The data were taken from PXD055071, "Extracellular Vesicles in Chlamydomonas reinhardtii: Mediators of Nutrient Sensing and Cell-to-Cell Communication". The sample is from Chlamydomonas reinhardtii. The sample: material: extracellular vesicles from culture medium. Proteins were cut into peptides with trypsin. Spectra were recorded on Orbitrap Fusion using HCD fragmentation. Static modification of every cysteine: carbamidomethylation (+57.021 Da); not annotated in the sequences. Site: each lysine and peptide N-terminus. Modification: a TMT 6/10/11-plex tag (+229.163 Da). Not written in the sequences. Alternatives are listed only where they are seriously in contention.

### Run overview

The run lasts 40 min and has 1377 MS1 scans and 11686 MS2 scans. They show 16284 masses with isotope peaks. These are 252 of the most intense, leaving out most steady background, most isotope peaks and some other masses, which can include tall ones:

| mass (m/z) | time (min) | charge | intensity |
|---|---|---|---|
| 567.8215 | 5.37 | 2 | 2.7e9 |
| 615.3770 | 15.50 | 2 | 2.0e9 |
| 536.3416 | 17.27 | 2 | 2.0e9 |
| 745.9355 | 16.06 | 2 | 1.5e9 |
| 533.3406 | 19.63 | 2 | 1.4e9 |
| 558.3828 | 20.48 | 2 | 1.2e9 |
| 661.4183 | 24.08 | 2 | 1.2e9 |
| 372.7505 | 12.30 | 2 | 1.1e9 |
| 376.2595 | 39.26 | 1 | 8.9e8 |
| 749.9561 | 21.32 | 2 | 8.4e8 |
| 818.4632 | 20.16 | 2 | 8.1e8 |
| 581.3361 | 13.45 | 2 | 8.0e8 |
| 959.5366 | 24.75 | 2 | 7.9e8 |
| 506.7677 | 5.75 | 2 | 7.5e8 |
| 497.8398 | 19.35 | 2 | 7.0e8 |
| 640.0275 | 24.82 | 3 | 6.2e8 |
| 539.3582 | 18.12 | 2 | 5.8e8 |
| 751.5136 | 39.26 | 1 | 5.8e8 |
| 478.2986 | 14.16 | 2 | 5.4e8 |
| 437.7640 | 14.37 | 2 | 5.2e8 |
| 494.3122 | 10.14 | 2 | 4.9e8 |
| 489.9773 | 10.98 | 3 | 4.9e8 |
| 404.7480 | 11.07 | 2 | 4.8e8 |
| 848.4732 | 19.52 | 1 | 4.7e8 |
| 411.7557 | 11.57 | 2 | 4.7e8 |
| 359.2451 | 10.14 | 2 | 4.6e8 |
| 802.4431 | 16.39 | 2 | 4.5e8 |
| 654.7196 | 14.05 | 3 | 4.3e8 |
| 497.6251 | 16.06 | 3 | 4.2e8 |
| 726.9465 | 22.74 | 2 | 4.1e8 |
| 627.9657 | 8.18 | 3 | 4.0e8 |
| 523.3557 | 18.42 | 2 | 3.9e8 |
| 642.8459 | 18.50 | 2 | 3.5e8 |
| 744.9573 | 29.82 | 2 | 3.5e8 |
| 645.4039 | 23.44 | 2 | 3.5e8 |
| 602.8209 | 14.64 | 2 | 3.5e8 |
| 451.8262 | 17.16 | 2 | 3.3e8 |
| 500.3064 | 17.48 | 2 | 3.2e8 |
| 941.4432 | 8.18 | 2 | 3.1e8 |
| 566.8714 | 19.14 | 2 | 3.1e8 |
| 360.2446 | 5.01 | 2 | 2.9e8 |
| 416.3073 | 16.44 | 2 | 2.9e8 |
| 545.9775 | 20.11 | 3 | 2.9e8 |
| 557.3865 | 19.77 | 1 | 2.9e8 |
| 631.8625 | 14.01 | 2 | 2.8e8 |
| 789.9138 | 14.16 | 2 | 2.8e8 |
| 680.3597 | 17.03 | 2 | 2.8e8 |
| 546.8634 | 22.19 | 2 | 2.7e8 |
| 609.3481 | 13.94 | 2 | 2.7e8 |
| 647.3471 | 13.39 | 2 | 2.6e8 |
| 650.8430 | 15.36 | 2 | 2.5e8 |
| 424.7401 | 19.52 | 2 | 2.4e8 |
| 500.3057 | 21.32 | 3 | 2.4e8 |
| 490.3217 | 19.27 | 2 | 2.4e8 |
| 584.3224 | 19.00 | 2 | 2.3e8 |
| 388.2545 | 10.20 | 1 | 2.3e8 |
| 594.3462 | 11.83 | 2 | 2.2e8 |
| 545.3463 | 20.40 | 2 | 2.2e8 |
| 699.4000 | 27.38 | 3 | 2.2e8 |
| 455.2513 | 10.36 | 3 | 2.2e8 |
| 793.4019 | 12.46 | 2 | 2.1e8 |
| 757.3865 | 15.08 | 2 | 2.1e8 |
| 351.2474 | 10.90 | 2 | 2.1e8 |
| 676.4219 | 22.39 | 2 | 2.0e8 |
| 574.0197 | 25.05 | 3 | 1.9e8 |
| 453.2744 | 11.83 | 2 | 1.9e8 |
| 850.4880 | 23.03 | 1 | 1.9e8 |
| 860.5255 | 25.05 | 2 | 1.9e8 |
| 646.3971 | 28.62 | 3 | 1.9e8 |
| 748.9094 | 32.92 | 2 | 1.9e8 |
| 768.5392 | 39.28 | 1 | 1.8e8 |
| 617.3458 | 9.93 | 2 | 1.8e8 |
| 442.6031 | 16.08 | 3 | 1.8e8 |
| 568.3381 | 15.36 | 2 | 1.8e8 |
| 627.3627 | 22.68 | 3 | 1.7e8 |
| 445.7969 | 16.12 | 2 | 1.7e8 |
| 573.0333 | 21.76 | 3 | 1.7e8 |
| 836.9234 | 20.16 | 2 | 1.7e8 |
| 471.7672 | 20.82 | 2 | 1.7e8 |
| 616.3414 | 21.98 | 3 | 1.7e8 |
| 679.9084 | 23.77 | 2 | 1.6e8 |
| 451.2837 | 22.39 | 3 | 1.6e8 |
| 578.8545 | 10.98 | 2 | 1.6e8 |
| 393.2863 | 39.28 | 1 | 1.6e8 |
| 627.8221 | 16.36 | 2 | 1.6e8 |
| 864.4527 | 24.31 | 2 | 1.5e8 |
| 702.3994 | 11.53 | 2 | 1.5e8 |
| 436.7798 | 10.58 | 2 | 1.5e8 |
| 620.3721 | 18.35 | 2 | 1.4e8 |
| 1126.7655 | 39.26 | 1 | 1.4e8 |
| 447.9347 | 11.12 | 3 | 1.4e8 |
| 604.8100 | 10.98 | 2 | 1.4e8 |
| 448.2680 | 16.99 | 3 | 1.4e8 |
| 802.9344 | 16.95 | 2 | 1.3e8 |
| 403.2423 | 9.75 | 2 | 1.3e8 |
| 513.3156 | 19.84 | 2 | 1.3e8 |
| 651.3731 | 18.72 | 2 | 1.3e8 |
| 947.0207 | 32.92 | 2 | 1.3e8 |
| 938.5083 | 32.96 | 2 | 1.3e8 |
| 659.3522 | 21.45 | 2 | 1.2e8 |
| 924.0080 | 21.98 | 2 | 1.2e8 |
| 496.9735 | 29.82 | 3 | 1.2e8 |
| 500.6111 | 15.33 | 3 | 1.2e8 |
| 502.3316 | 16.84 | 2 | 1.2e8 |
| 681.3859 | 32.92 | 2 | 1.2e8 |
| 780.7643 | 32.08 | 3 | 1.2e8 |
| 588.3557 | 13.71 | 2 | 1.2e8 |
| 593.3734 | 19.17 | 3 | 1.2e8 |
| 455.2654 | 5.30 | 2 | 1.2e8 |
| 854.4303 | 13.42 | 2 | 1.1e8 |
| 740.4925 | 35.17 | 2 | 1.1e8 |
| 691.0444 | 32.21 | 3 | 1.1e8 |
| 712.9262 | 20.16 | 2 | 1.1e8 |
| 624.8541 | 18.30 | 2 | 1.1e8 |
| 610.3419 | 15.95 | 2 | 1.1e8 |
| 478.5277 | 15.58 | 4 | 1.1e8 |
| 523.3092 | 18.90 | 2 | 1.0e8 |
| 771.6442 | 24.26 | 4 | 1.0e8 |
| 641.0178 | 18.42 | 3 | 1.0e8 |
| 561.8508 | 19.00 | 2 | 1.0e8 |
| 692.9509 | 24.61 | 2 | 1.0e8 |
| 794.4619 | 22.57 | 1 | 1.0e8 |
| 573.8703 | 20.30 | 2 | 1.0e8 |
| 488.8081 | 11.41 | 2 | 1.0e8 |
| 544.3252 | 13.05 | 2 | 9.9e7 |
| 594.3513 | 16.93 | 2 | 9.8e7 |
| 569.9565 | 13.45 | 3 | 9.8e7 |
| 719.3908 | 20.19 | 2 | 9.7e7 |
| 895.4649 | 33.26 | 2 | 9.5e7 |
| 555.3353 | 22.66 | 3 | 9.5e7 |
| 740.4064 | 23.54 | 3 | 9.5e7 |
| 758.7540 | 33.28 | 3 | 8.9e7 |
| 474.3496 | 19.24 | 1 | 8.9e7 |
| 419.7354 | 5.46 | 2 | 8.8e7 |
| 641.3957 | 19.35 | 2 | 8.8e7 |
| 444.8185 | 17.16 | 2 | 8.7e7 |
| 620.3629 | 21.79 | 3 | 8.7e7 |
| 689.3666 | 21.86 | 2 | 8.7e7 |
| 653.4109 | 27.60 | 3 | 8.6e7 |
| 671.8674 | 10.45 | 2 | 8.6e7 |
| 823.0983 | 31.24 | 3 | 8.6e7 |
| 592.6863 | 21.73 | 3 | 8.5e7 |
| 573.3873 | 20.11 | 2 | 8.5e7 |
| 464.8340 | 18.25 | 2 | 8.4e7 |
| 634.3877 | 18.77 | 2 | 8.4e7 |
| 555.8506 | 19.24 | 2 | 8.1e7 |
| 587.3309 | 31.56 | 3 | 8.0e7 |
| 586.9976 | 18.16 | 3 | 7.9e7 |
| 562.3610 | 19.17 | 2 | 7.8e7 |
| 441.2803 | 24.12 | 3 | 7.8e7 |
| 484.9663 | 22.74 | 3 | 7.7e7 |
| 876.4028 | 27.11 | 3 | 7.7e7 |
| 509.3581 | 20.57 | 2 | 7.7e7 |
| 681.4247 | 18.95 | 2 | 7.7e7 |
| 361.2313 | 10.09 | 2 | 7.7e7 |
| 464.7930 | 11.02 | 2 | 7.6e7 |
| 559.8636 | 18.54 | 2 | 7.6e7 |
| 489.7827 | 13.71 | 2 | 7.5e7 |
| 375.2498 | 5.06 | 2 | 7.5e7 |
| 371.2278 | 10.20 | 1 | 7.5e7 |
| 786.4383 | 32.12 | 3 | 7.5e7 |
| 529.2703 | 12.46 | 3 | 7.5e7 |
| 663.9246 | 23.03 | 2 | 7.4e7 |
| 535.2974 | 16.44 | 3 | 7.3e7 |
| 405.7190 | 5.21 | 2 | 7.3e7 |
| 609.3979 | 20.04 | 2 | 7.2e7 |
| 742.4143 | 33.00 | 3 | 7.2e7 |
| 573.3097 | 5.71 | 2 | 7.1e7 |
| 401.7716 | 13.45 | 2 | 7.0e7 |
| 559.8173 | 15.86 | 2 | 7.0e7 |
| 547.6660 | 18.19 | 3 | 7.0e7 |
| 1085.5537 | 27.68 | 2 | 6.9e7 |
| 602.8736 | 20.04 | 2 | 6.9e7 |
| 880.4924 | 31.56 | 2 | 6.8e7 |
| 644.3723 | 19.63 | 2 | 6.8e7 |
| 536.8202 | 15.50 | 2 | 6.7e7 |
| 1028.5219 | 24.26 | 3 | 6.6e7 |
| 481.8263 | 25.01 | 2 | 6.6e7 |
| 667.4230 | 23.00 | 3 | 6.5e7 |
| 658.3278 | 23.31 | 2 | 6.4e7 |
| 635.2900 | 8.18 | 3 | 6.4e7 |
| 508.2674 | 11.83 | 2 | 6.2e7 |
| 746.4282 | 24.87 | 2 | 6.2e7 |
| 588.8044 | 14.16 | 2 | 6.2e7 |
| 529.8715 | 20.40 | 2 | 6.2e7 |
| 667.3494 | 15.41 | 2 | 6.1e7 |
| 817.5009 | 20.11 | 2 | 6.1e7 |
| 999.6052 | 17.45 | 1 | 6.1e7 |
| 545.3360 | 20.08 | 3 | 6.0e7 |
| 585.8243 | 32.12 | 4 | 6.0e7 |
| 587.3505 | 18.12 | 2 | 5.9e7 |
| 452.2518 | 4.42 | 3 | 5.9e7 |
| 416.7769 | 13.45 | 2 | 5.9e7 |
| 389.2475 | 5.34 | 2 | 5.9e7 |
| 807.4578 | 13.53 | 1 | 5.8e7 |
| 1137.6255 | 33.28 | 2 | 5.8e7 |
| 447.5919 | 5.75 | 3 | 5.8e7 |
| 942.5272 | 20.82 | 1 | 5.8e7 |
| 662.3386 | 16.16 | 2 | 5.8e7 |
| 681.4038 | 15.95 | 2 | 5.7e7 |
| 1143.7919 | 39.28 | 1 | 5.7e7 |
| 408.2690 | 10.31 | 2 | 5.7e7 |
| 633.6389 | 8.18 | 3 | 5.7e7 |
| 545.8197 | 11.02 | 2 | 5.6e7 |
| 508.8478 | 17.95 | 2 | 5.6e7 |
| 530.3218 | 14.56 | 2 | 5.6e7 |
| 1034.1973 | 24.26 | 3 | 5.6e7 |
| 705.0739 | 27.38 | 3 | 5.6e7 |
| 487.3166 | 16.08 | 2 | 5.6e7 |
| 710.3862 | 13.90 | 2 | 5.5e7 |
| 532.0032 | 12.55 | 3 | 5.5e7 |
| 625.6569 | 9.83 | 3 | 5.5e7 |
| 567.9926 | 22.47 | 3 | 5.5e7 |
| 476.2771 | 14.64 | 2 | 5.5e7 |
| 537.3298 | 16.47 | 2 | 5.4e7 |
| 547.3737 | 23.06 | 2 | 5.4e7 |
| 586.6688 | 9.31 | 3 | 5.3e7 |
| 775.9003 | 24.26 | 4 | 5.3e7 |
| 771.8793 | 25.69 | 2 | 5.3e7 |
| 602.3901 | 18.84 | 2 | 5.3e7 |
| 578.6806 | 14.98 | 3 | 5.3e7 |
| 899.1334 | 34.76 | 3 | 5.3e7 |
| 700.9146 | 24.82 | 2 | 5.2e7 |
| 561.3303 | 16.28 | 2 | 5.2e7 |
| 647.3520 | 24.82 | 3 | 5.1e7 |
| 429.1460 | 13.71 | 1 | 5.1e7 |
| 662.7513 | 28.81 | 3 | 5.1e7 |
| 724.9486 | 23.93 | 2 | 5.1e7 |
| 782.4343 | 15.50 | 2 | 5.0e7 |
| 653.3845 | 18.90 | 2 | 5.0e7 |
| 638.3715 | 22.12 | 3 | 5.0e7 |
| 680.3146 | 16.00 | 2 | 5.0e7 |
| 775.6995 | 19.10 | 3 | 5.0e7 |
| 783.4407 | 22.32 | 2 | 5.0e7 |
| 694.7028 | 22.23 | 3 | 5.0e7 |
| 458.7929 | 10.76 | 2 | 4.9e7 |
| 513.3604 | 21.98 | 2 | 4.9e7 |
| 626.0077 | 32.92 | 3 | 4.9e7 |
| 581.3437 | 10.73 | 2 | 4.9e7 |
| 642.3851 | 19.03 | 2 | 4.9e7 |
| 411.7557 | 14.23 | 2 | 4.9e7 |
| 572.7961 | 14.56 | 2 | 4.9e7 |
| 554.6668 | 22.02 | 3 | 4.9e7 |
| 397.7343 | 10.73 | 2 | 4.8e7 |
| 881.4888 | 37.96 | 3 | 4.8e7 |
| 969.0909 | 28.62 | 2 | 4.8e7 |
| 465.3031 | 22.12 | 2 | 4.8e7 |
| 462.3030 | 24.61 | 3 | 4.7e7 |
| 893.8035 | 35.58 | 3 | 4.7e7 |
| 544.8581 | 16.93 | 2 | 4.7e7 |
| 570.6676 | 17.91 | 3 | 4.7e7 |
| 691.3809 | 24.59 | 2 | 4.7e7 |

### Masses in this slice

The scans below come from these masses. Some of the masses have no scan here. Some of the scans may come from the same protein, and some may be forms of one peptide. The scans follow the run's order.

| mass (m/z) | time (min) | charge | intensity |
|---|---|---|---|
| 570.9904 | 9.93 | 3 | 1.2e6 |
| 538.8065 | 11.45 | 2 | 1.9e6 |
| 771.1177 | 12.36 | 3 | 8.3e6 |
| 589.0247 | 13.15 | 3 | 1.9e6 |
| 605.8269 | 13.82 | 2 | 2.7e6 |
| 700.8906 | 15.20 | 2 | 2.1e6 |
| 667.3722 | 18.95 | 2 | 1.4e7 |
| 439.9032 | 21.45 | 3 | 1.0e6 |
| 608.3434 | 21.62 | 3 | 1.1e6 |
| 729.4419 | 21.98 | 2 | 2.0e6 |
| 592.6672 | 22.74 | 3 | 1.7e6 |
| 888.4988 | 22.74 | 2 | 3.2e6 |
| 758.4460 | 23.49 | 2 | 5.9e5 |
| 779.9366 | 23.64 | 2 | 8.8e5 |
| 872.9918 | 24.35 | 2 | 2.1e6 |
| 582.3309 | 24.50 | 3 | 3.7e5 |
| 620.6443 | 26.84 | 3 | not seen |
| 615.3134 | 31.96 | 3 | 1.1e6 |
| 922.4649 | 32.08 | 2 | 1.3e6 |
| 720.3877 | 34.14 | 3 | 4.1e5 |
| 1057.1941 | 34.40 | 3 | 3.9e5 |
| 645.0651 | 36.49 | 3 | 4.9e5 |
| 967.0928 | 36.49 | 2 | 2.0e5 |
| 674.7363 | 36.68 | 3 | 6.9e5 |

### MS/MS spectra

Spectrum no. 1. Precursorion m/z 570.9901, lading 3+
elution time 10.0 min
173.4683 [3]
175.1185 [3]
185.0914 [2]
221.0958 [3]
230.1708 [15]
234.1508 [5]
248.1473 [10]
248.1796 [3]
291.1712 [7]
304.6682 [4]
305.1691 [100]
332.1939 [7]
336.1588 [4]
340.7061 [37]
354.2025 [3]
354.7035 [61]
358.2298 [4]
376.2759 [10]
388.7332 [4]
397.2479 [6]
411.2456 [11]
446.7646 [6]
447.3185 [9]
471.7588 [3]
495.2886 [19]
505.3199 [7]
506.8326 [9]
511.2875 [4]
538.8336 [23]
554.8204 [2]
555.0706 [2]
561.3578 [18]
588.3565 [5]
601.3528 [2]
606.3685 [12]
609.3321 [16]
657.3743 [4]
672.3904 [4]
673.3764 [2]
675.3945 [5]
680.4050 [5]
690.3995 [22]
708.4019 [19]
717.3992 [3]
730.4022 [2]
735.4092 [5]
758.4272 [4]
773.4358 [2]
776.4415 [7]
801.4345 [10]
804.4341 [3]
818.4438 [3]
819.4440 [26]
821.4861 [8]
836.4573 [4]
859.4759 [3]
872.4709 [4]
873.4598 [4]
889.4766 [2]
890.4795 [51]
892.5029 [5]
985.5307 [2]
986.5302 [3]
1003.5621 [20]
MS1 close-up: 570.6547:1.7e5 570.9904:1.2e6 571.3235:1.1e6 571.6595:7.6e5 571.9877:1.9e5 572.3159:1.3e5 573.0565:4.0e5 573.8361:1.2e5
Peak labels:
y2 447.32
y3 561.36
y4 690.40
y5 819.44
y6 890.48
y7 1003.56
b1 358.23
b2 495.29
b2++ 248.15
b3 609.33
b3++ 305.17
b4 708.40
b4++ 354.70
b5 821.49
b5++ 411.25
b6++ 446.76
b7++ 511.29
y4-H2O 672.39
y4-NH3 673.38
y5-H2O 801.43
y6-H2O 872.47
y6-NH3 873.46
y7-NH3 986.53
a4 680.41
int(ENK) 601.35
whole tag 230.17
Likeliest peptide: QHNVIAEENKA
P(correct): 0.99
From: Polyadenylate-binding protein (CHLRE_01g039300v5, A0A2K3E7A5)

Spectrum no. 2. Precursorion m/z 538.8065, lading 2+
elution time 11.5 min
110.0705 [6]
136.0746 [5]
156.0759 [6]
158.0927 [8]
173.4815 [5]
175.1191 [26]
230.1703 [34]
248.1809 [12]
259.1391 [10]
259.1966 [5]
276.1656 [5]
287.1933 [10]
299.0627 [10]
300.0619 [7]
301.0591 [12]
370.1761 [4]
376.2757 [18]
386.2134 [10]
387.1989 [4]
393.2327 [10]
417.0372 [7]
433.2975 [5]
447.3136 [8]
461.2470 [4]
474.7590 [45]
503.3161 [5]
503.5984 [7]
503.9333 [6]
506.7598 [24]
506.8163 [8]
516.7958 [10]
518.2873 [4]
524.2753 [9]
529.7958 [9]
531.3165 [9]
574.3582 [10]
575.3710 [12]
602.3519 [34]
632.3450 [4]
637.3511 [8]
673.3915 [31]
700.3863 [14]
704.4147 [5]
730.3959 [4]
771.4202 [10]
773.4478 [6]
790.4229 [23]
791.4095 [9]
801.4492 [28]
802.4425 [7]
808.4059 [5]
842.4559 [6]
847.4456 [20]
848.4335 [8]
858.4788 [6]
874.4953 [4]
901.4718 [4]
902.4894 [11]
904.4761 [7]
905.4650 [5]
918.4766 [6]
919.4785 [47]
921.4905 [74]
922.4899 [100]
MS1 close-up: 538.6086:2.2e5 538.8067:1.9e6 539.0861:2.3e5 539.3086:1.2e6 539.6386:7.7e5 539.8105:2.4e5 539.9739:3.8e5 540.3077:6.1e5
Peak labels:
y1 175.12
y2 276.17
y7 790.42
b1 287.19
b3 531.32
b4 602.35
b5 673.39
b6 801.45
b7 902.49
y1-NH3 158.09
y2-NH3 259.14
y3-H2O 386.21
y3-NH3 387.20
a1 259.20
a3 503.32
a4 574.36
a6 773.45
a7 874.50
p-H2O++ 529.80
whole tag 230.17
Likeliest peptide: GPFAAQTR
P(correct): 0.99
From: C-type lectin domain-containing protein (CHLRE_10g451600v5, A0A2K3DB77)

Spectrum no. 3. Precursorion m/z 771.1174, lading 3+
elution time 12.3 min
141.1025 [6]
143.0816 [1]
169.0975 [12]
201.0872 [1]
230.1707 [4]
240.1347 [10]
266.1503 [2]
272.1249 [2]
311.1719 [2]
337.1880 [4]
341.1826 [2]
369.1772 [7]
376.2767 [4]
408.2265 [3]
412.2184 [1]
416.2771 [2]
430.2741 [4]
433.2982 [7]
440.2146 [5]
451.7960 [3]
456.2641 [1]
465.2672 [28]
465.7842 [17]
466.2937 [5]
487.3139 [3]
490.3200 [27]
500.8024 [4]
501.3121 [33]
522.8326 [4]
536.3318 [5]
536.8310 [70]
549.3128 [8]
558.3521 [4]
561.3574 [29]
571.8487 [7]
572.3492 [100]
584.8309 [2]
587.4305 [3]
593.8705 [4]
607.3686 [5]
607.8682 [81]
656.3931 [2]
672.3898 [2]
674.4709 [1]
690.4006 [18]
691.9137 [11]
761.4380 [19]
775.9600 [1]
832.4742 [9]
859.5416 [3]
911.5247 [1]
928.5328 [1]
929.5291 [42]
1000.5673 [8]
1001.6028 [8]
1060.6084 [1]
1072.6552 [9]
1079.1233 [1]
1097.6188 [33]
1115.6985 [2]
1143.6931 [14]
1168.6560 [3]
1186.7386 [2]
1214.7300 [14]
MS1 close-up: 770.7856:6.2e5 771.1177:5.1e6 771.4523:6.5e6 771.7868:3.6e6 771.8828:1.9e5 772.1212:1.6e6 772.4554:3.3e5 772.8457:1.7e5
Peak labels:
y1 376.28
y2 433.30
y3 490.32
y4 561.36
y5 690.40
y6 761.44
y7 832.47
y8 929.53
y8++ 465.27
y9 1000.57
y10 1097.62
y10++ 549.31
y11 1168.66
y11++ 584.83
b1 587.43
b5 859.54
b5++ 430.27
b7++ 501.31
b8 1072.66
b8++ 536.83
b9 1143.69
b9++ 572.35
b10 1214.73
b10++ 607.87
b11++ 656.39
b12++ 691.91
b14++ 775.96
b17++ 911.52
y5-H2O 672.39
y5-NH3++ 337.19
y7-NH3++ 408.23
y8-H2O++ 456.26
a9 1115.70
a10 1186.74
int(AP-CO) 141.10
int(AA) 143.08
int(AP) 169.10
int(AE) 201.09
int(AAP) 240.13
int(PAP) 266.15
int(AAE) 272.12
int(AAAP) 311.17
int(PAAE) 369.18
int(PAAEA) 440.21
whole tag 230.17
Likeliest peptide: KSGGAAAAAAPAPAAEAGGK
P(correct): 0.99
From: Uncharacterized protein (CHLRE_06g273600v5, A8HVK4)

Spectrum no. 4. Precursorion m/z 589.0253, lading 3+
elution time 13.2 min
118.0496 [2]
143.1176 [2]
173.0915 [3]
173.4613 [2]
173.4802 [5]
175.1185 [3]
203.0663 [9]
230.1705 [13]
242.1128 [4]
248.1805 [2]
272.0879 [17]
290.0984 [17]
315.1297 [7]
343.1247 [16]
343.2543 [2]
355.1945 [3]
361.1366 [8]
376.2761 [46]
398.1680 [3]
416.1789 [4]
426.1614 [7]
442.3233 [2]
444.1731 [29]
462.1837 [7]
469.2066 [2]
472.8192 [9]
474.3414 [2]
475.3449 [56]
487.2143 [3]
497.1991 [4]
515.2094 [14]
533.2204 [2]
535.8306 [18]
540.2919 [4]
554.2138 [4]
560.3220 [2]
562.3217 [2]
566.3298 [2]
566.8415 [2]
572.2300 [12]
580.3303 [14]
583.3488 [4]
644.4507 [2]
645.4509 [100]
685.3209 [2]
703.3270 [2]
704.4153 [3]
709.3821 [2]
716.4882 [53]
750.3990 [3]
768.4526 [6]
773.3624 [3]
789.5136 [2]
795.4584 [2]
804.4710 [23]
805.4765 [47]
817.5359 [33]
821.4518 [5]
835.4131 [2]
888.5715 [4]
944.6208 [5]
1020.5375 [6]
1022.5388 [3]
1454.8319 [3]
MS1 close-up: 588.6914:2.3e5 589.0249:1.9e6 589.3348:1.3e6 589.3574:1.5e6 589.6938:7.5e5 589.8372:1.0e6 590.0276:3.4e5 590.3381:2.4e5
Peak labels:
y1 376.28
y4 944.62
y4++ 472.82
y9++ 704.42
b4 562.32
b6 750.40
b7 821.45
p-NH3+++ 583.35
whole tag 230.17
Likeliest peptide: GAGFTSAPNKK
P(correct): 0.90
From: Uncharacterized protein (CHLRE_07g335750v5, A8JCJ2)

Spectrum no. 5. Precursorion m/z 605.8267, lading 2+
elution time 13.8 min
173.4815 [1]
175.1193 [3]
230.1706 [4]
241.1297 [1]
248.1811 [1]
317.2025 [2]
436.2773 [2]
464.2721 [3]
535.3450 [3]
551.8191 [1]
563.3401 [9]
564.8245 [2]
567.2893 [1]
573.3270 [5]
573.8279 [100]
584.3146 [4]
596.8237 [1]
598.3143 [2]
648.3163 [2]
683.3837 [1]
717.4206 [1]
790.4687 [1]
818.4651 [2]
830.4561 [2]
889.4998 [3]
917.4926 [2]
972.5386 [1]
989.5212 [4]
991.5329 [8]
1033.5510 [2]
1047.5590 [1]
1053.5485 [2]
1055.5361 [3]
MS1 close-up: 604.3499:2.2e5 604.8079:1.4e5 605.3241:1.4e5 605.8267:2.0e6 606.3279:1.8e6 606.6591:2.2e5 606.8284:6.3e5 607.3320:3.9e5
Peak labels:
y1 175.12
y6 648.32
b1 317.20
b2 464.27
b3 563.34
b5 717.42
b6 818.47
b7 889.50
y6-CH4SO 584.31
y7-CH4SO 683.38
y8-CH4SO 830.46
b8-CH4SO 972.54
a2 436.28
a3 535.35
a6 790.47
p-CH4SO++ 573.83
p-H2O++ 596.82
whole tag 230.17
Likeliest peptide: SFVPGTAM[+15.9949]R
P(correct): 0.99
From: Uncharacterized protein (CHLRE_07g335750v5, A8JCJ2)

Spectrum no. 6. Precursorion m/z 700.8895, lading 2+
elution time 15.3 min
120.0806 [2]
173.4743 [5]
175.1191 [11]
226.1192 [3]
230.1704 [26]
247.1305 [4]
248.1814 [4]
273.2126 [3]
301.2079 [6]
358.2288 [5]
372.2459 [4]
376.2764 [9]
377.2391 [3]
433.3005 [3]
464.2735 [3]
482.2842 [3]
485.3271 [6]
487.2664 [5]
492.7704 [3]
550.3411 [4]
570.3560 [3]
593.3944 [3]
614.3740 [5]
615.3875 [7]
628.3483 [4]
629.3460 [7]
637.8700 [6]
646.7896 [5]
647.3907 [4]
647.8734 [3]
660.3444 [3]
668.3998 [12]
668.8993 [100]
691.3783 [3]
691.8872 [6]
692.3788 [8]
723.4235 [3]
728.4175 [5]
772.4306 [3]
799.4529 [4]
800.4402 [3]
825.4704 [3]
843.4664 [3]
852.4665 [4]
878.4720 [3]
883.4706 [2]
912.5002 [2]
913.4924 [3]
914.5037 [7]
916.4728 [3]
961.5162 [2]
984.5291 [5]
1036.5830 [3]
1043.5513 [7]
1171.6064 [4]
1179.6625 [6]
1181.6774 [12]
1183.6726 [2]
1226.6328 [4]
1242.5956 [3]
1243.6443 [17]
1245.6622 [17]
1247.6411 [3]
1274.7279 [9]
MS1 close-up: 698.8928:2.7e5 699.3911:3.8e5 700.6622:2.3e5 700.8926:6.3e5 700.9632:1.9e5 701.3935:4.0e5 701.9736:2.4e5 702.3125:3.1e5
Peak labels:
y1 175.12
y7 772.43
y8 843.47
y9 914.50
y10 1043.55
b1 358.23
b2 487.27
b4 629.35
b5 728.42
b6 799.45
b7 913.49
b8 984.53
p-H2O++ 691.89
p-NH3++ 692.38
whole tag 230.17
Likeliest peptide: QEAAVANALER
P(correct): 0.99
From: Uncharacterized protein (CHLRE_12g497350v5, A0A2K3D3G3)

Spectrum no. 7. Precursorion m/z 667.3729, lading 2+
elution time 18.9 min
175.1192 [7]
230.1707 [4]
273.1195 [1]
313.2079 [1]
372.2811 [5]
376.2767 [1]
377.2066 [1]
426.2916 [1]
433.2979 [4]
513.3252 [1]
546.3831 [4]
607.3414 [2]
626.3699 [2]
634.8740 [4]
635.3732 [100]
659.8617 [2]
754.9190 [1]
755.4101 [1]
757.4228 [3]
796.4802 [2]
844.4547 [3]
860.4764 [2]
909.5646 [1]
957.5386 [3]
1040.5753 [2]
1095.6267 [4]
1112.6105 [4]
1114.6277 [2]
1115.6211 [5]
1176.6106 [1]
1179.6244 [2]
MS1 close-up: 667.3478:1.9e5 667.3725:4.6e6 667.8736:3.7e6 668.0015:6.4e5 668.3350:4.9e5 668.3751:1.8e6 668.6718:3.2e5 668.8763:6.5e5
Peak labels:
y1 175.12
y7 757.42
y8 844.45
y9 957.54
b1 377.21
b6 860.48
y2-NH3 273.12
b2-CH4SO 426.29
b3-CH4SO 513.33
b6-CH4SO 796.48
b7-CH4SO 909.56
b9-CH4SO 1095.63
p-CH4SO++ 635.37
whole tag 230.17
Likeliest peptide: M[+15.9949]ISPSVLADR
P(correct): 0.90
From: 40S ribosomal protein S25 (CHLRE_08g382500v5, A8IZ36)

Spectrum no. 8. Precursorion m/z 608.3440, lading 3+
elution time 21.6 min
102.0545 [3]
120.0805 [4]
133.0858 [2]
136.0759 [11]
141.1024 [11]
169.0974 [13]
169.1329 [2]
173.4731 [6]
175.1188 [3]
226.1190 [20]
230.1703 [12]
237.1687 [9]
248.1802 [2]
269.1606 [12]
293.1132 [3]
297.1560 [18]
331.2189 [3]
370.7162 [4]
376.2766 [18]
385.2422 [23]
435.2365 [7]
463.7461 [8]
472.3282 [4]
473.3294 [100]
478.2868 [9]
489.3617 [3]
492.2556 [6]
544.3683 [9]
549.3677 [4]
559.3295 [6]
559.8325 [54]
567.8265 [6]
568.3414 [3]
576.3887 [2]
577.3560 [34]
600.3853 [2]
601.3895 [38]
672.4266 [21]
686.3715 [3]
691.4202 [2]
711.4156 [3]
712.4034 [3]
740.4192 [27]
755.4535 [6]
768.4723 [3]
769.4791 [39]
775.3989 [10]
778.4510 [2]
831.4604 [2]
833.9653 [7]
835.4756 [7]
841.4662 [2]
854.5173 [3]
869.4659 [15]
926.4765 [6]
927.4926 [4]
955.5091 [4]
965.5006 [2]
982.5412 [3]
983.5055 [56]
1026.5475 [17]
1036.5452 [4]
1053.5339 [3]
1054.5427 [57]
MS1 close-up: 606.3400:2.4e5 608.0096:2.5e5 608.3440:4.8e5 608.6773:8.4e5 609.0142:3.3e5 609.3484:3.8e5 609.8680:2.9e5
Peak labels:
y1 376.28
y2 473.33
y2++ 237.17
y3 544.37
y4 601.39
y5 672.43
y6 769.48
y6++ 385.24
b1 331.22
b2 478.29
b3 577.36
b4 740.42
b5 869.47
b6 926.48
b7 983.51
b8 1054.54
b7-H2O 965.50
a5 841.47
a7 955.51
a8 1026.55
int(AP-CO) 141.10
int(AP) 169.10
int(GAP) 226.12
int(YE) 293.11
int(GAPA) 297.16
Imm-E 102.05
Imm-F 120.08
Imm-Y 136.08
whole tag 230.17
Likeliest peptide: TFVYEGGAPAGAPK
P(correct): 0.99
From: Uncharacterized protein (CHLRE_06g273600v5, A8HVK4)

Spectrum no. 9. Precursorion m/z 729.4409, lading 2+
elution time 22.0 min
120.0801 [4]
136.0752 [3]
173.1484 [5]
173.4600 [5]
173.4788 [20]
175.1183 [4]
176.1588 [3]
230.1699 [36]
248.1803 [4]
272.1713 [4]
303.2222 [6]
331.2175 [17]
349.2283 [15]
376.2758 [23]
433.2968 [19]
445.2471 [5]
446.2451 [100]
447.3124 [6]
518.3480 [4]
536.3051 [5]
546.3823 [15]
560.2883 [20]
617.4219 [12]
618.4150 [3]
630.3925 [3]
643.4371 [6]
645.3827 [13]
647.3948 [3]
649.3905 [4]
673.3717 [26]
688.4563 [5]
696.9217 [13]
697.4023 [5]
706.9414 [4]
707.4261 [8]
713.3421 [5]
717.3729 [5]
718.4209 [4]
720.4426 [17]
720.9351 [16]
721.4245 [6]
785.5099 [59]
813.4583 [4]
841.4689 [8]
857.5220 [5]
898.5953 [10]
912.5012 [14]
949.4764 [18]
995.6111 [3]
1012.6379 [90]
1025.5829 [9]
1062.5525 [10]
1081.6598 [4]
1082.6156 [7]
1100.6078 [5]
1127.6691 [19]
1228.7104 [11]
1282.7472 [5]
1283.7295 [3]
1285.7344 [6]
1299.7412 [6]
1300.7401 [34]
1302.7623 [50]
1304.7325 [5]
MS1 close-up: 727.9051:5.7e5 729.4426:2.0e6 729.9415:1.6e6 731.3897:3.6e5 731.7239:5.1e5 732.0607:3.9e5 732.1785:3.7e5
Peak labels:
y1 376.28
y2 433.30
y3 546.38
y4 617.42
y5 688.46
y6 785.51
y7 898.60
y8 1012.64
y9 1127.67
b1 331.22
b2 446.25
b3 560.29
b4 673.37
b6 841.47
b7 912.50
b8 1025.58
b9 1082.62
y8-NH3 995.61
a1 303.22
a4 645.38
p-H2O++ 720.44
p-NH3++ 720.94
whole tag 230.17
Likeliest peptide: TN[+0.9840]NLPAALGK
P(correct): 0.99
From: Uncharacterized protein (CHLRE_07g335750v5, A8JCJ2)

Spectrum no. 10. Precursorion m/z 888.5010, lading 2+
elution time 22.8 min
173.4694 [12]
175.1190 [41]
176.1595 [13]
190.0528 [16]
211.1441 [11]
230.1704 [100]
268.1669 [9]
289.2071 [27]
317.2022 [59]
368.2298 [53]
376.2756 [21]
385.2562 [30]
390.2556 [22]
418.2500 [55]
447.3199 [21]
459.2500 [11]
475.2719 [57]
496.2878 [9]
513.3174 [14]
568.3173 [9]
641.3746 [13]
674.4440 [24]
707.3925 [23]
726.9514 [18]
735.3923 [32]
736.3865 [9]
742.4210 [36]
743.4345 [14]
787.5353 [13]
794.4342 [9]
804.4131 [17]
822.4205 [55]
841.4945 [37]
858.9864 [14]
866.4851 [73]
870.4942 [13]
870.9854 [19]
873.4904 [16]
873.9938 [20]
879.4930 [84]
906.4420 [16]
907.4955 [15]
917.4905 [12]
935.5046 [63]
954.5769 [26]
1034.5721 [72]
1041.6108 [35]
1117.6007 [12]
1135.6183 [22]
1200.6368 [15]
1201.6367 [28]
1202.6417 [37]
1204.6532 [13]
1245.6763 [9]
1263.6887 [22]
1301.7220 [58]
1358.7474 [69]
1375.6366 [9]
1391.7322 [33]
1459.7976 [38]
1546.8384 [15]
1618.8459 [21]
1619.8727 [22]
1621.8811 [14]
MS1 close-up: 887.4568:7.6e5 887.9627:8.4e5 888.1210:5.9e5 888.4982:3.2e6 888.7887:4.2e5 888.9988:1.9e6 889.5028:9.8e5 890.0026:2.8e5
Peak labels:
y1 175.12
y3 385.26
y4 513.32
y5 641.37
y6 742.42
y7 841.49
y8 954.58
y9 1041.61
y11 1301.72
y12 1358.75
y13 1459.80
b1 317.20
b2 418.25
b3 475.27
b5 735.39
b6 822.42
b7 935.50
b8 1034.57
b9 1135.62
b10 1263.69
b11 1391.73
y3-NH3 368.23
y4-NH3 496.29
b6-H2O 804.41
b7-H2O 917.49
b9-H2O 1117.60
b10-H2O 1245.68
a1 289.21
a2 390.26
a5 707.39
p-H2O++ 879.49
int(PL) 211.14
whole tag 230.17
Likeliest peptide: STGPYSLVTQQPLR
P(correct): 0.99
From: DNA-directed RNA polymerase subunit beta C-terminal section (rpoB2, Q8HTL7)

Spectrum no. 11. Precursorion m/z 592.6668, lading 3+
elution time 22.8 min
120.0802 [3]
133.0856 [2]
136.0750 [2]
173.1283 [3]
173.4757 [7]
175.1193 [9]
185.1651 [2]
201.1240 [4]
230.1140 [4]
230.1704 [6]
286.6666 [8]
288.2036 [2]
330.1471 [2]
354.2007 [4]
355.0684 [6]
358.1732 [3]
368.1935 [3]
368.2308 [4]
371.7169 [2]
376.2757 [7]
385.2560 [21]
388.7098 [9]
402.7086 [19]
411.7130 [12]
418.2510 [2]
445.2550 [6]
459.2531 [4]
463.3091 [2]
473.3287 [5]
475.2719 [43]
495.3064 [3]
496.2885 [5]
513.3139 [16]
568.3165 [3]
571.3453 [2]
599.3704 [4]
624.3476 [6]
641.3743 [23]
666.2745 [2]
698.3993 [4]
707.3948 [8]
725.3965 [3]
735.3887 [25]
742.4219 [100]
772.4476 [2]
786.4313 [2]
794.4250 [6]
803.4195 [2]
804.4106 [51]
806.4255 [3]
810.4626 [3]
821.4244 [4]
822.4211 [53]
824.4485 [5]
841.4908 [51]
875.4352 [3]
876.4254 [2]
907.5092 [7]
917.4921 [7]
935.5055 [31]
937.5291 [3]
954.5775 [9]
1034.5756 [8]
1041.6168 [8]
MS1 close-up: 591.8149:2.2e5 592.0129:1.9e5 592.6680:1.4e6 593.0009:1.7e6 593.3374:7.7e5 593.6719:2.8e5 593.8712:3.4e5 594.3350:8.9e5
Same neutral mass as scan 10, at another charge and at about the same time. Shared peaks include scan 10's y1, y3, y4, y5, y6, y7, y8 and y9.
Peak labels:
y1 175.12
y2 288.20
y3 385.26
y4 513.31
y5 641.37
y6 742.42
y6++ 371.72
y7 841.49
y8 954.58
y9 1041.62
b2 418.25
b3 475.27
b5 735.39
b6 822.42
b7 935.51
b8 1034.58
y3-NH3 368.23
y4-H2O 495.31
y4-NH3 496.29
y5-NH3 624.35
y6-NH3 725.40
b6-H2O 804.41
b7-H2O 917.49
a5 707.39
a6 794.43
a7 907.51
int(SL-CO) 173.13
int(SL) 201.12
int(TQ) 230.11
int(TQQ) 358.17
Imm-Y 136.08
whole tag 230.17
Likeliest peptide: STGPYSLVTQQPLR
P(correct): 0.99
From: DNA-directed RNA polymerase subunit beta C-terminal section (rpoB2, Q8HTL7)

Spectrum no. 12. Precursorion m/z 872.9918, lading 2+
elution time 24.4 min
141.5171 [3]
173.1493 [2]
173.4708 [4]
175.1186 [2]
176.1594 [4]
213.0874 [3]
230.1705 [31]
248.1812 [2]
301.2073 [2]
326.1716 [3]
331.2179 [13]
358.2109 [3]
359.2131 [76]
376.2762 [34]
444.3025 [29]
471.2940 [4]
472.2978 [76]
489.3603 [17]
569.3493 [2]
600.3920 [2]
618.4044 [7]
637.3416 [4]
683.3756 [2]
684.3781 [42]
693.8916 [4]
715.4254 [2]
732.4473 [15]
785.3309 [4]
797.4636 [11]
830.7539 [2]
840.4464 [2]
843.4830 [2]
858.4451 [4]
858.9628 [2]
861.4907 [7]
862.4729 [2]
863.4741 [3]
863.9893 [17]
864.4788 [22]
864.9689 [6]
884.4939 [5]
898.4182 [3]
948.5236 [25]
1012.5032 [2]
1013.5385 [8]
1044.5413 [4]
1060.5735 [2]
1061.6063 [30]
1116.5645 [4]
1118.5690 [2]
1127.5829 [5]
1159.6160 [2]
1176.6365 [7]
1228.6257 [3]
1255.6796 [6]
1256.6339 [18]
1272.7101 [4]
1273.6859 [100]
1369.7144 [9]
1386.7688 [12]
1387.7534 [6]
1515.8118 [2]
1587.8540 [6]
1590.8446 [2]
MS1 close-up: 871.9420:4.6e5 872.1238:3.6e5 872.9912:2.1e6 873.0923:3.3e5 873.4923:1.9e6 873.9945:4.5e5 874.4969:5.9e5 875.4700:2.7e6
Peak labels:
y1 376.28
y2 489.36
y3 618.40
y4 732.45
y5 861.49
y6 948.52
y7 1061.61
y8 1176.64
y9 1273.69
y9++ 637.34
y10 1386.77
y10++ 693.89
b1 359.21
b2 472.30
b3 569.35
b4 684.38
b5 797.46
b6 884.49
b7 1013.54
b8 1127.58
b9 1256.63
b10 1369.71
y3-H2O 600.39
y4-NH3 715.43
y5-H2O 843.48
y8-NH3 1159.62
y9-H2O 1255.68
a1 331.22
a2 444.30
a9 1228.63
p-H2O++ 863.99
p-NH3++ 864.48
int(PD) 213.09
int(IPD) 326.17
whole tag 230.17
Likeliest peptide: EIPDISENEIK
P(correct): 0.99
From: DNA-directed RNA polymerase subunit beta C-terminal section (rpoB2, Q8HTL7)

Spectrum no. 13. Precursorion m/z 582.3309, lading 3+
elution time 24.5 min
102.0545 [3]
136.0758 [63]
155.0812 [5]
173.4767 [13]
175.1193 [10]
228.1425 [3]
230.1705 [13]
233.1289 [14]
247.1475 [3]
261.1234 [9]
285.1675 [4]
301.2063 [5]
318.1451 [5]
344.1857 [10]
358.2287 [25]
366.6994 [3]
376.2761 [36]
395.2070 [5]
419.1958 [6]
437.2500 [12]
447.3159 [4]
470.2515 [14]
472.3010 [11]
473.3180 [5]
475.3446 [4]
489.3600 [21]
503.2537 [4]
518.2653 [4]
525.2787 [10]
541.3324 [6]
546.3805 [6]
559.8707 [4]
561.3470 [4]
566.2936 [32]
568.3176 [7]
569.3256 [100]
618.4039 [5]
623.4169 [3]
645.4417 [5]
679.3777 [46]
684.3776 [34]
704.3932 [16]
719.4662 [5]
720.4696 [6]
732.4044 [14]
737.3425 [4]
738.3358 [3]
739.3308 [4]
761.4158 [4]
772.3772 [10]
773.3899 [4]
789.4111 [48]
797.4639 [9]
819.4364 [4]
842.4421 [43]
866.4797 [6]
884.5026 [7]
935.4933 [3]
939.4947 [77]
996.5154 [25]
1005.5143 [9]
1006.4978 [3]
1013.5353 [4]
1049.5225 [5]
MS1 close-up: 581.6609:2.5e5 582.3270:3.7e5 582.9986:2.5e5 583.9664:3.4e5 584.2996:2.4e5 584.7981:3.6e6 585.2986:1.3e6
The same neutral mass as scan 12, in a different charge state and at about the same time. The peaks in common include scan 12's b2, b4, b5, b6, b7, y1, y2 and y3.
Peak labels:
y1 376.28
y2 489.36
y3 618.40
b2 472.30
b4 684.38
b5 797.46
b6 884.50
b7 1013.54
b6-H2O 866.48
Imm-E 102.05
whole tag 230.17
Likeliest peptide: EIPDISENEIK
P(correct): 0.90
From: DNA-directed RNA polymerase subunit beta C-terminal section (rpoB2, Q8HTL7)

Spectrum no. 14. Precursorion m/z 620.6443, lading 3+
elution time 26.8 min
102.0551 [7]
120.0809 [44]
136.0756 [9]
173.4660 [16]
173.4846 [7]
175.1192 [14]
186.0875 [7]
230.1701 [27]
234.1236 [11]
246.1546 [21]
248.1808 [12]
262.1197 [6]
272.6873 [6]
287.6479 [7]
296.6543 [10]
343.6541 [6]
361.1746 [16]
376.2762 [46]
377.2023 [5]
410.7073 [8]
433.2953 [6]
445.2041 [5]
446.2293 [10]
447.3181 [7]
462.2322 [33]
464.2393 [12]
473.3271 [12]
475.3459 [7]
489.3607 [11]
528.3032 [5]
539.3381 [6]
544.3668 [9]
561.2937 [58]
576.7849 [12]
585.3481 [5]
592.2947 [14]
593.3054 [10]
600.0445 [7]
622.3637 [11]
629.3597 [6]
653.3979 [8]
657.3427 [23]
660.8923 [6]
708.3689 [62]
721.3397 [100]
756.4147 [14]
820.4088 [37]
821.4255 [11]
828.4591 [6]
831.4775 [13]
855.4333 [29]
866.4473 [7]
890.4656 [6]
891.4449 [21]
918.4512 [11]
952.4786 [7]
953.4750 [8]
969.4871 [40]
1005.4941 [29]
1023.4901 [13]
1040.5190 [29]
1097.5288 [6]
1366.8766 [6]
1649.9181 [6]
Peak labels:
y1 175.12
y2 246.15
y4 462.23
y5 561.29
y6 708.37
y7 855.43
y8 969.49
y9 1040.52
b1 377.20
b2 464.24
b3 592.29
b4 721.34
b5 820.41
b6 891.44
b7 1005.49
y4-NH3 445.20
y9-NH3 1023.49
b2-H2O 446.23
b4-CH4SO 657.34
b5-CH4SO 756.41
int(AN) 186.09
int(NF-CO) 234.12
int(NF) 262.12
Imm-E 102.06
Imm-F 120.08
whole tag 230.17
Likeliest peptide: M[+15.9949]SQEVANFFVSEAR
P(correct): 0.99
From: folate gamma-glutamyl hydrolase (CHLRE_06g275050v5, A8HVE0)

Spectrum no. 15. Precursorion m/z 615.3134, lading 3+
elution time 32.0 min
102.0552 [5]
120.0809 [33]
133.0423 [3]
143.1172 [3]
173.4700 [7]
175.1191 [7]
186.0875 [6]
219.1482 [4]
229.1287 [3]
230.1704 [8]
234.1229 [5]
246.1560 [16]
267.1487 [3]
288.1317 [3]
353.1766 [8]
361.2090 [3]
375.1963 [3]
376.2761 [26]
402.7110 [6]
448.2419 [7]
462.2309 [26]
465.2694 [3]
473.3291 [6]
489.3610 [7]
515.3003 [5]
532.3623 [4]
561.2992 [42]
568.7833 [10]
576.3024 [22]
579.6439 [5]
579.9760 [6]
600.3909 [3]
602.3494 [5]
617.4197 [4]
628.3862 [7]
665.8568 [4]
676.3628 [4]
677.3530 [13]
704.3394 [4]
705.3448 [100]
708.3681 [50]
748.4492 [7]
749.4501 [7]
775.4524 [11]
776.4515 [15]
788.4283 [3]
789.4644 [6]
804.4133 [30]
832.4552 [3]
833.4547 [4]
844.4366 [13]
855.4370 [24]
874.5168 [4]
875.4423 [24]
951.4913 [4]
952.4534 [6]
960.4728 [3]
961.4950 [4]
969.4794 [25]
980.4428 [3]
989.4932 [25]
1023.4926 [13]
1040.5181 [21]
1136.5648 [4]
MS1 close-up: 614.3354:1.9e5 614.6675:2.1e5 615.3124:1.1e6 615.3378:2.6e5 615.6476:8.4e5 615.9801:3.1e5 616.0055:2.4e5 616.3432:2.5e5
Relative to scan 14, this peptide measures about 15.99 Da lighter. The peaks in common include scan 14's y1, y2, y4, y5, y6, y7, y8 and y9. Shifted by that mass: that scan's b1 to 361.21, b2 to 448.24, b3 to 576.30, b4 to 705.34, b5 to 804.41.
Peak labels:
y1 175.12
y2 246.16
y3 375.20
y4 462.23
y5 561.30
y6 708.37
y7 855.44
y8 969.48
y9 1040.52
b1 361.21
b2 448.24
b3 576.30
b4 705.34
b5 804.41
b6 875.44
b7 989.49
b8 1136.56
y2-NH3 229.13
y8-NH3 952.45
y9-NH3 1023.49
a4 677.35
a7 961.50
int(AN) 186.09
Imm-E 102.06
Imm-F 120.08
whole tag 230.17
Likeliest peptide: MSQEVANFFVSEAR
P(correct): 0.99
From: folate gamma-glutamyl hydrolase (CHLRE_06g275050v5, A8HVE0)

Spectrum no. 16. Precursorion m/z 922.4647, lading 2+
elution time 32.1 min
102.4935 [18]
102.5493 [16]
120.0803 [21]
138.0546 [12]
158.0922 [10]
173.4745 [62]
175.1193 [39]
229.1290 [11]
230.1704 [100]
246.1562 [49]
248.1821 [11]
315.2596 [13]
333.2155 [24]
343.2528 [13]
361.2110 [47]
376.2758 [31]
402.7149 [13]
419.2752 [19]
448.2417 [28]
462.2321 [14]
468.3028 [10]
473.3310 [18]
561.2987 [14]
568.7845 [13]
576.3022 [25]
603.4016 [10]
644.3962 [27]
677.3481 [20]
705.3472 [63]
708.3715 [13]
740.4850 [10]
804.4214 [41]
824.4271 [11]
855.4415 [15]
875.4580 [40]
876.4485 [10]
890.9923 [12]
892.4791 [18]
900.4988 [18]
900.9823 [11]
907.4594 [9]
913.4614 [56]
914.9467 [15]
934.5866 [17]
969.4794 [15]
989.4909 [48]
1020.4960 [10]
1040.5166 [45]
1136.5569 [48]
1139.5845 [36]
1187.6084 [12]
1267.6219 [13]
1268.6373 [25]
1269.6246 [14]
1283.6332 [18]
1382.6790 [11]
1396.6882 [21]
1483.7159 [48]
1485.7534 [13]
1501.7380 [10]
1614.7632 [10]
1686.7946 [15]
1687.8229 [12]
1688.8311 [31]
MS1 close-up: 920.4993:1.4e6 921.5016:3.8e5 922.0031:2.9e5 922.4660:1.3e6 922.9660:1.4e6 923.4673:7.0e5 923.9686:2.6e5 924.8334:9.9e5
Same neutral mass as scan 15, at another charge and at about the same time. The peaks in common include that scan's y1, y2, y4, y5, y6, y7, y8 and y9.
Peak labels:
y1 175.12
y2 246.16
y4 462.23
y5 561.30
y6 708.37
y7 855.44
y8 969.48
y9 1040.52
y10 1139.58
y11 1268.64
y12 1396.69
y13 1483.72
b1 361.21
b2 448.24
b3 576.30
b4 705.35
b5 804.42
b6 875.46
b7 989.49
b8 1136.56
b9 1283.63
y1-NH3 158.09
y2-NH3 229.13
a1 333.22
a4 677.35
p-H2O++ 913.46
Imm-F 120.08
whole tag 230.17
Likeliest peptide: MSQEVANFFVSEAR
P(correct): 0.99
From: folate gamma-glutamyl hydrolase (CHLRE_06g275050v5, A8HVE0)

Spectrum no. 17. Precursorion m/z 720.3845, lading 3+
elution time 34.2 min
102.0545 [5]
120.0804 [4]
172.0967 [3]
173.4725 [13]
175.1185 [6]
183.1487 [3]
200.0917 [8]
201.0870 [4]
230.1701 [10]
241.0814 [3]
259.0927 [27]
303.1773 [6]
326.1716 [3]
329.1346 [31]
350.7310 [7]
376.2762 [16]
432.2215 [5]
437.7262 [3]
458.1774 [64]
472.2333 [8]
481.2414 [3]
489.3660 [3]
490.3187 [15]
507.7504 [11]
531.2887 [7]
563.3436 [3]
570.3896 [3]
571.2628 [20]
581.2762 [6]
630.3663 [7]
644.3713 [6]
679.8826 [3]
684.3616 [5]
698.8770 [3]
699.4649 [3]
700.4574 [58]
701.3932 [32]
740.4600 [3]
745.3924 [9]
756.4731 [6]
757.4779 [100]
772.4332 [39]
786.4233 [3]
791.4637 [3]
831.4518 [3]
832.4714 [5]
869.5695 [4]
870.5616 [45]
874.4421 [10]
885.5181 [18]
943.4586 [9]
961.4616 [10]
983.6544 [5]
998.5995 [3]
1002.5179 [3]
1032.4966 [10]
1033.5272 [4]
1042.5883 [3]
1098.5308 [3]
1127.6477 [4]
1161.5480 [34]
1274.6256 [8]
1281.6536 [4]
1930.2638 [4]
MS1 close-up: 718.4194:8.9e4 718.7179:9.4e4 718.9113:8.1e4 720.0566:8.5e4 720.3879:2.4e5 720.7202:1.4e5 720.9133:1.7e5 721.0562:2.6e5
Peak labels:
y1 175.12
y2 303.18
y3 432.22
y4 531.29
y5 644.37
y6 701.39
y7 772.43
y8 885.52
y9 998.60
y10 1127.65
b4 630.37
b5 745.39
b6 874.44
b7 961.46
b8 1032.50
b9 1161.55
b10 1274.63
y6-NH3 684.36
y13-H2O++ 698.88
b7-H2O 943.46
Imm-E 102.05
whole tag 230.17
Likeliest peptide: TLGEDESAELLAGLVEQR
P(correct): 0.99
From: C-type lectin domain-containing protein (CHLRE_10g451600v5, A0A2K3DB77)

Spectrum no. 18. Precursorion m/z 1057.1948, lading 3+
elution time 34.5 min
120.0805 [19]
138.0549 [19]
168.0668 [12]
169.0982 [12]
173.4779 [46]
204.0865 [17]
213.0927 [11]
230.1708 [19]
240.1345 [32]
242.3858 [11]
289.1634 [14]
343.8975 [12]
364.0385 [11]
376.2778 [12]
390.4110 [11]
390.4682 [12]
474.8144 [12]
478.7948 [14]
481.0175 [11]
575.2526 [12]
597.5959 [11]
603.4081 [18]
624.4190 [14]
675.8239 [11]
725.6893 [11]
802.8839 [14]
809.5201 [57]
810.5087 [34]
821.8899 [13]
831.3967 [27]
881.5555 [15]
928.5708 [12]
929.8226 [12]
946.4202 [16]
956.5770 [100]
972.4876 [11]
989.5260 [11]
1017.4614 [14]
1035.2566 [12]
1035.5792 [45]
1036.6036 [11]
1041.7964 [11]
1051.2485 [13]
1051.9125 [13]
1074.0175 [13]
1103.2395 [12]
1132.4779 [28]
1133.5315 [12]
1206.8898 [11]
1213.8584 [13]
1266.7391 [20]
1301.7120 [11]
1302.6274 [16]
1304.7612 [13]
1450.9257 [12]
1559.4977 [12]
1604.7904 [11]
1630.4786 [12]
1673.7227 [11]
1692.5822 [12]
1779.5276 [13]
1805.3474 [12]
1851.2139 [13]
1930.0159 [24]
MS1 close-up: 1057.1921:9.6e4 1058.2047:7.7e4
Peak labels:
y3 289.16
y9 831.40
y10 946.42
y11 1017.46
y12 1132.48
b4 624.42
b7 809.52
b8 956.58
b12 1266.74
int(PAA) 240.13
Imm-F 120.08
whole tag 230.17
Likeliest peptide: LAPLGGAFPAAALAGDEDGLDADEEAAAAGGR with an M+1 precursor
P(correct): 0.90
From: Uncharacterized protein (CHLRE_12g497350v5, A0A2K3D3G3)

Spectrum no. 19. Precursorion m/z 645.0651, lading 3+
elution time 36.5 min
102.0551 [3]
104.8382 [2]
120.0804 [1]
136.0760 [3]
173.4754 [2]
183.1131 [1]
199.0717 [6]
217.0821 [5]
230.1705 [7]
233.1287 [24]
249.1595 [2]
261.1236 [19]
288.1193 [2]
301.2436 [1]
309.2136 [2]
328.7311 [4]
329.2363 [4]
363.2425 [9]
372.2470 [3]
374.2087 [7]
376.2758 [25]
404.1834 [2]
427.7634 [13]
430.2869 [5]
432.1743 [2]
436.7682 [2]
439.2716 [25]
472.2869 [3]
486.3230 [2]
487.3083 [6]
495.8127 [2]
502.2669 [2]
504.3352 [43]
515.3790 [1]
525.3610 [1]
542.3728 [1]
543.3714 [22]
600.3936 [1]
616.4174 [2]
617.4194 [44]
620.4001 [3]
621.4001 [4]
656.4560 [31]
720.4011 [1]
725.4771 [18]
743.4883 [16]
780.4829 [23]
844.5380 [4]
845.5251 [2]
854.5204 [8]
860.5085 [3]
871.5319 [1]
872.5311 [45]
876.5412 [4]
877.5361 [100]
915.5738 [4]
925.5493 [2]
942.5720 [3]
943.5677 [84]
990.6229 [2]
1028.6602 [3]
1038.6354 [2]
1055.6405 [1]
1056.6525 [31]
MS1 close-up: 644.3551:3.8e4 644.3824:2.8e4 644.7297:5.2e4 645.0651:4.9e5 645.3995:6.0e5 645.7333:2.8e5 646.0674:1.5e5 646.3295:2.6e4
Peak labels:
y1 376.28
y2 504.34
y3 617.42
y3++ 309.21
y4 780.48
y5 877.54
y5++ 439.27
y6 990.62
y6++ 495.81
b1 329.24
b2 430.29
b3 543.37
b4 656.46
b5 743.49
b6 872.53
b7 943.57
b8 1056.65
y2-H2O 486.32
y2-NH3 487.31
y3-NH3 600.39
y5-NH3 860.51
b3-H2O 525.36
b5-H2O 725.48
b6-H2O 854.52
b7-H2O 925.55
b8-H2O 1038.64
a1 301.24
a3 515.38
a6 844.54
a7 915.57
a8 1028.66
int(SE-H2O) 199.07
int(SE) 217.08
int(PY-CO) 233.13
int(PY) 261.12
int(SEA) 288.12
int(LPY) 374.21
int(PYLQ) 502.27
Imm-E 102.06
Imm-Y 136.08
whole tag 230.17
Likeliest peptide: VTILSEALPYLQK
P(correct): 0.99
From: acetylglutamate kinase (CHLRE_01g015000v5, A8HPI1)

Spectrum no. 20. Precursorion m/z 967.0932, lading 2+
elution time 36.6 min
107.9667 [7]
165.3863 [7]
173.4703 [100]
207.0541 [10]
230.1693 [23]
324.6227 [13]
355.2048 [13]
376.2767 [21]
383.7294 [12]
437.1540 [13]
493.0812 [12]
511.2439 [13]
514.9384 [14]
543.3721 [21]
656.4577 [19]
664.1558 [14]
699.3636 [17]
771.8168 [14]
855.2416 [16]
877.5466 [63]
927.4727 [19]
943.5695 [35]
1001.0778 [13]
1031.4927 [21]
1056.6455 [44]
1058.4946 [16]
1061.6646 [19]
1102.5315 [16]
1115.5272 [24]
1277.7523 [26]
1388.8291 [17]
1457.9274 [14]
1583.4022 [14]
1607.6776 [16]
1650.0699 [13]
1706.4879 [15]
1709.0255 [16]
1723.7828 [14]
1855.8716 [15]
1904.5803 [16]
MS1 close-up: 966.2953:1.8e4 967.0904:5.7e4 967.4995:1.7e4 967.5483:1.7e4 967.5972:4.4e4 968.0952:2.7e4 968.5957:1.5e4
Same neutral mass as scan 19, in a different charge state and at about the same time. The peaks in common include that scan's b3, b4, b7, b8, y1 and y5.
Peak labels:
y1 376.28
y5 877.55
y7 1061.66
y9 1277.75
b3 543.37
b4 656.46
b7 943.57
b8 1056.65
whole tag 230.17
Likeliest peptide: VTILSEALPYLQK
P(correct): 0.99
From: acetylglutamate kinase (CHLRE_01g015000v5, A8HPI1)

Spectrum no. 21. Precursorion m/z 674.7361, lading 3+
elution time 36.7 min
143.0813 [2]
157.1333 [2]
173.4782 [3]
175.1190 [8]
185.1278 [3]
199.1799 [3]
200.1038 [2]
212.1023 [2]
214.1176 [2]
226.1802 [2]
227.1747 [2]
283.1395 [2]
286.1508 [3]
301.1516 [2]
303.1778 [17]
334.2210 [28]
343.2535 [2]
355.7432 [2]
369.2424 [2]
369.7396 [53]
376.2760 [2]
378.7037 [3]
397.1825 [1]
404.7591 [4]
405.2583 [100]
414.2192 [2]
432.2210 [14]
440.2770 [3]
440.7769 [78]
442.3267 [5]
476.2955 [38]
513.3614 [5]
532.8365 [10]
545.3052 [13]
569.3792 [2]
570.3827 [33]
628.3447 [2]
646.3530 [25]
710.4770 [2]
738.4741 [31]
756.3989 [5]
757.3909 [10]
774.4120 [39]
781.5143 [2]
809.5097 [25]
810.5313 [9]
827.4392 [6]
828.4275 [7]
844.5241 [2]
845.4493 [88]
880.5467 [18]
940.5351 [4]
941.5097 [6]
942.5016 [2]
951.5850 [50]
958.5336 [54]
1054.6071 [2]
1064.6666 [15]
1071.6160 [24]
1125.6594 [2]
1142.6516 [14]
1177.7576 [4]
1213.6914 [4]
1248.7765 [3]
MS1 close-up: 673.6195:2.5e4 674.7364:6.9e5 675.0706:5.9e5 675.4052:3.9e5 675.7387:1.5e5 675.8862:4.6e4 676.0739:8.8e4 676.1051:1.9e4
Peak labels:
y1 175.12
y2 303.18
y3 432.22
y4 545.31
y5 646.35
y6 774.41
y7 845.45
y8 958.53
y9 1071.62
y10 1142.65
y11 1213.69
b1 343.25
b2 442.33
b3 513.36
b4 570.38
b6 738.47
b7 809.51
b8 880.55
b9 951.59
b10 1064.67
b11 1177.76
y2-NH3 286.15
y5-H2O 628.34
y6-H2O 756.40
y6-NH3 757.39
y6-H2O++ 378.70
y7-H2O 827.44
y7-NH3 828.43
y7-H2O++ 414.22
y8-NH3 941.51
a6 710.48
a7 781.51
int(AA) 143.08
int(AL-CO) 157.13
int(AL) 185.13
int(LL-CO) 199.18
int(AQ) 200.10
int(AAA) 214.12
int(LL) 227.17
int(AQT-H2O) 283.14
int(AQT) 301.15
Likeliest peptide: LVAGPAAAALLAQTIEQR
P(correct): 0.99
From: Uncharacterized protein (CHLRE_12g497350v5, A0A2K3D3G3)

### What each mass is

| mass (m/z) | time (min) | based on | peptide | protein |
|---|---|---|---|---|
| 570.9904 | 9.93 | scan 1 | QHNVIAEENKA | Polyadenylate-binding protein (A0A2K3E7A5) |
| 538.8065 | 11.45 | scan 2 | GPFAAQTR | C-type lectin domain-containing protein (A0A2K3DB77) |
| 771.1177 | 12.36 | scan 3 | KSGGAAAAAAPAPAAEAGGK | Uncharacterized protein (A8HVK4) |
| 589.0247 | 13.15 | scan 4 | GAGFTSAPNKK | Uncharacterized protein (A8JCJ2) |
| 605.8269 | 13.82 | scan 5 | SFVPGTAM[+15.9949]R | Uncharacterized protein (A8JCJ2) |
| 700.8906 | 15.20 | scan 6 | QEAAVANALER | Uncharacterized protein (A0A2K3D3G3) |
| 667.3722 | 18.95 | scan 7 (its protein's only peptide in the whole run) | M[+15.9949]ISPSVLADR | 40S ribosomal protein S25 (A8IZ36) (rests on one peptide) |
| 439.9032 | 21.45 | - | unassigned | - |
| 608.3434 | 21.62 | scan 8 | TFVYEGGAPAGAPK | Uncharacterized protein (A8HVK4) |
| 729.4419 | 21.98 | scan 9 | TN[+0.9840]NLPAALGK | Uncharacterized protein (A8JCJ2) |
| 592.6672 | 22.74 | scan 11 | STGPYSLVTQQPLR | rpoB2 |
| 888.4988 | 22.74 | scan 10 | STGPYSLVTQQPLR | rpoB2 |
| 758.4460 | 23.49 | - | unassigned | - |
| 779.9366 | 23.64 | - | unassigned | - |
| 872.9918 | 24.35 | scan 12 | EIPDISENEIK | rpoB2 |
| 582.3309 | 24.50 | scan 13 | EIPDISENEIK | rpoB2 |
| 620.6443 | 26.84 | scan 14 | M[+15.9949]SQEVANFFVSEAR | folate gamma-glutamyl hydrolase (A8HVE0) |
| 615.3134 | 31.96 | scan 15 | MSQEVANFFVSEAR | folate gamma-glutamyl hydrolase (A8HVE0) |
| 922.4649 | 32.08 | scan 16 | MSQEVANFFVSEAR | folate gamma-glutamyl hydrolase (A8HVE0) |
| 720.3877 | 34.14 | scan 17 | TLGEDESAELLAGLVEQR | C-type lectin domain-containing protein (A0A2K3DB77) |
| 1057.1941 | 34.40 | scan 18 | LAPLGGAFPAAALAGDEDGLDADEEAAAAGGR with an M+1 precursor | Uncharacterized protein (A0A2K3D3G3) |
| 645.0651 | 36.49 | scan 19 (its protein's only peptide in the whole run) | VTILSEALPYLQK | acetylglutamate kinase (A8HPI1) (rests on one peptide) |
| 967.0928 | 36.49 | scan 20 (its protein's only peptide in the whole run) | VTILSEALPYLQK | acetylglutamate kinase (A8HPI1) (rests on one peptide) |
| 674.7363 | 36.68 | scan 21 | LVAGPAAAALLAQTIEQR | Uncharacterized protein (A0A2K3D3G3) |

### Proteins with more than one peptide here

- Scans 2 and 17: 2 peptides of C-type lectin domain-containing protein (CHLRE_10g451600v5, A0A2K3DB77). These scans cover residues 6376-6393 and 6965-6972 of its 7652 residues.
- Scans 3 and 8: 2 peptides of Uncharacterized protein (CHLRE_06g273600v5, A8HVK4). These scans cover residues 143-176 of its 182 residues.
- Scans 4, 5 and 9: 3 peptides of Uncharacterized protein (CHLRE_07g335750v5, A8JCJ2). These scans cover residues 54-62, 82-92 and 656-665 of its 782 residues.
- Scans 6, 18 and 21: 3 peptides of Uncharacterized protein (CHLRE_12g497350v5, A0A2K3D3G3). These scans cover residues 364-395, 1156-1166 and 1169-1186 of its 1801 residues.
- Scans 10, 11, 12 and 13: 2 peptides of DNA-directed RNA polymerase subunit beta C-terminal section (rpoB2, Q8HTL7). These scans cover residues 198-208 and 474-487 of its 626 residues.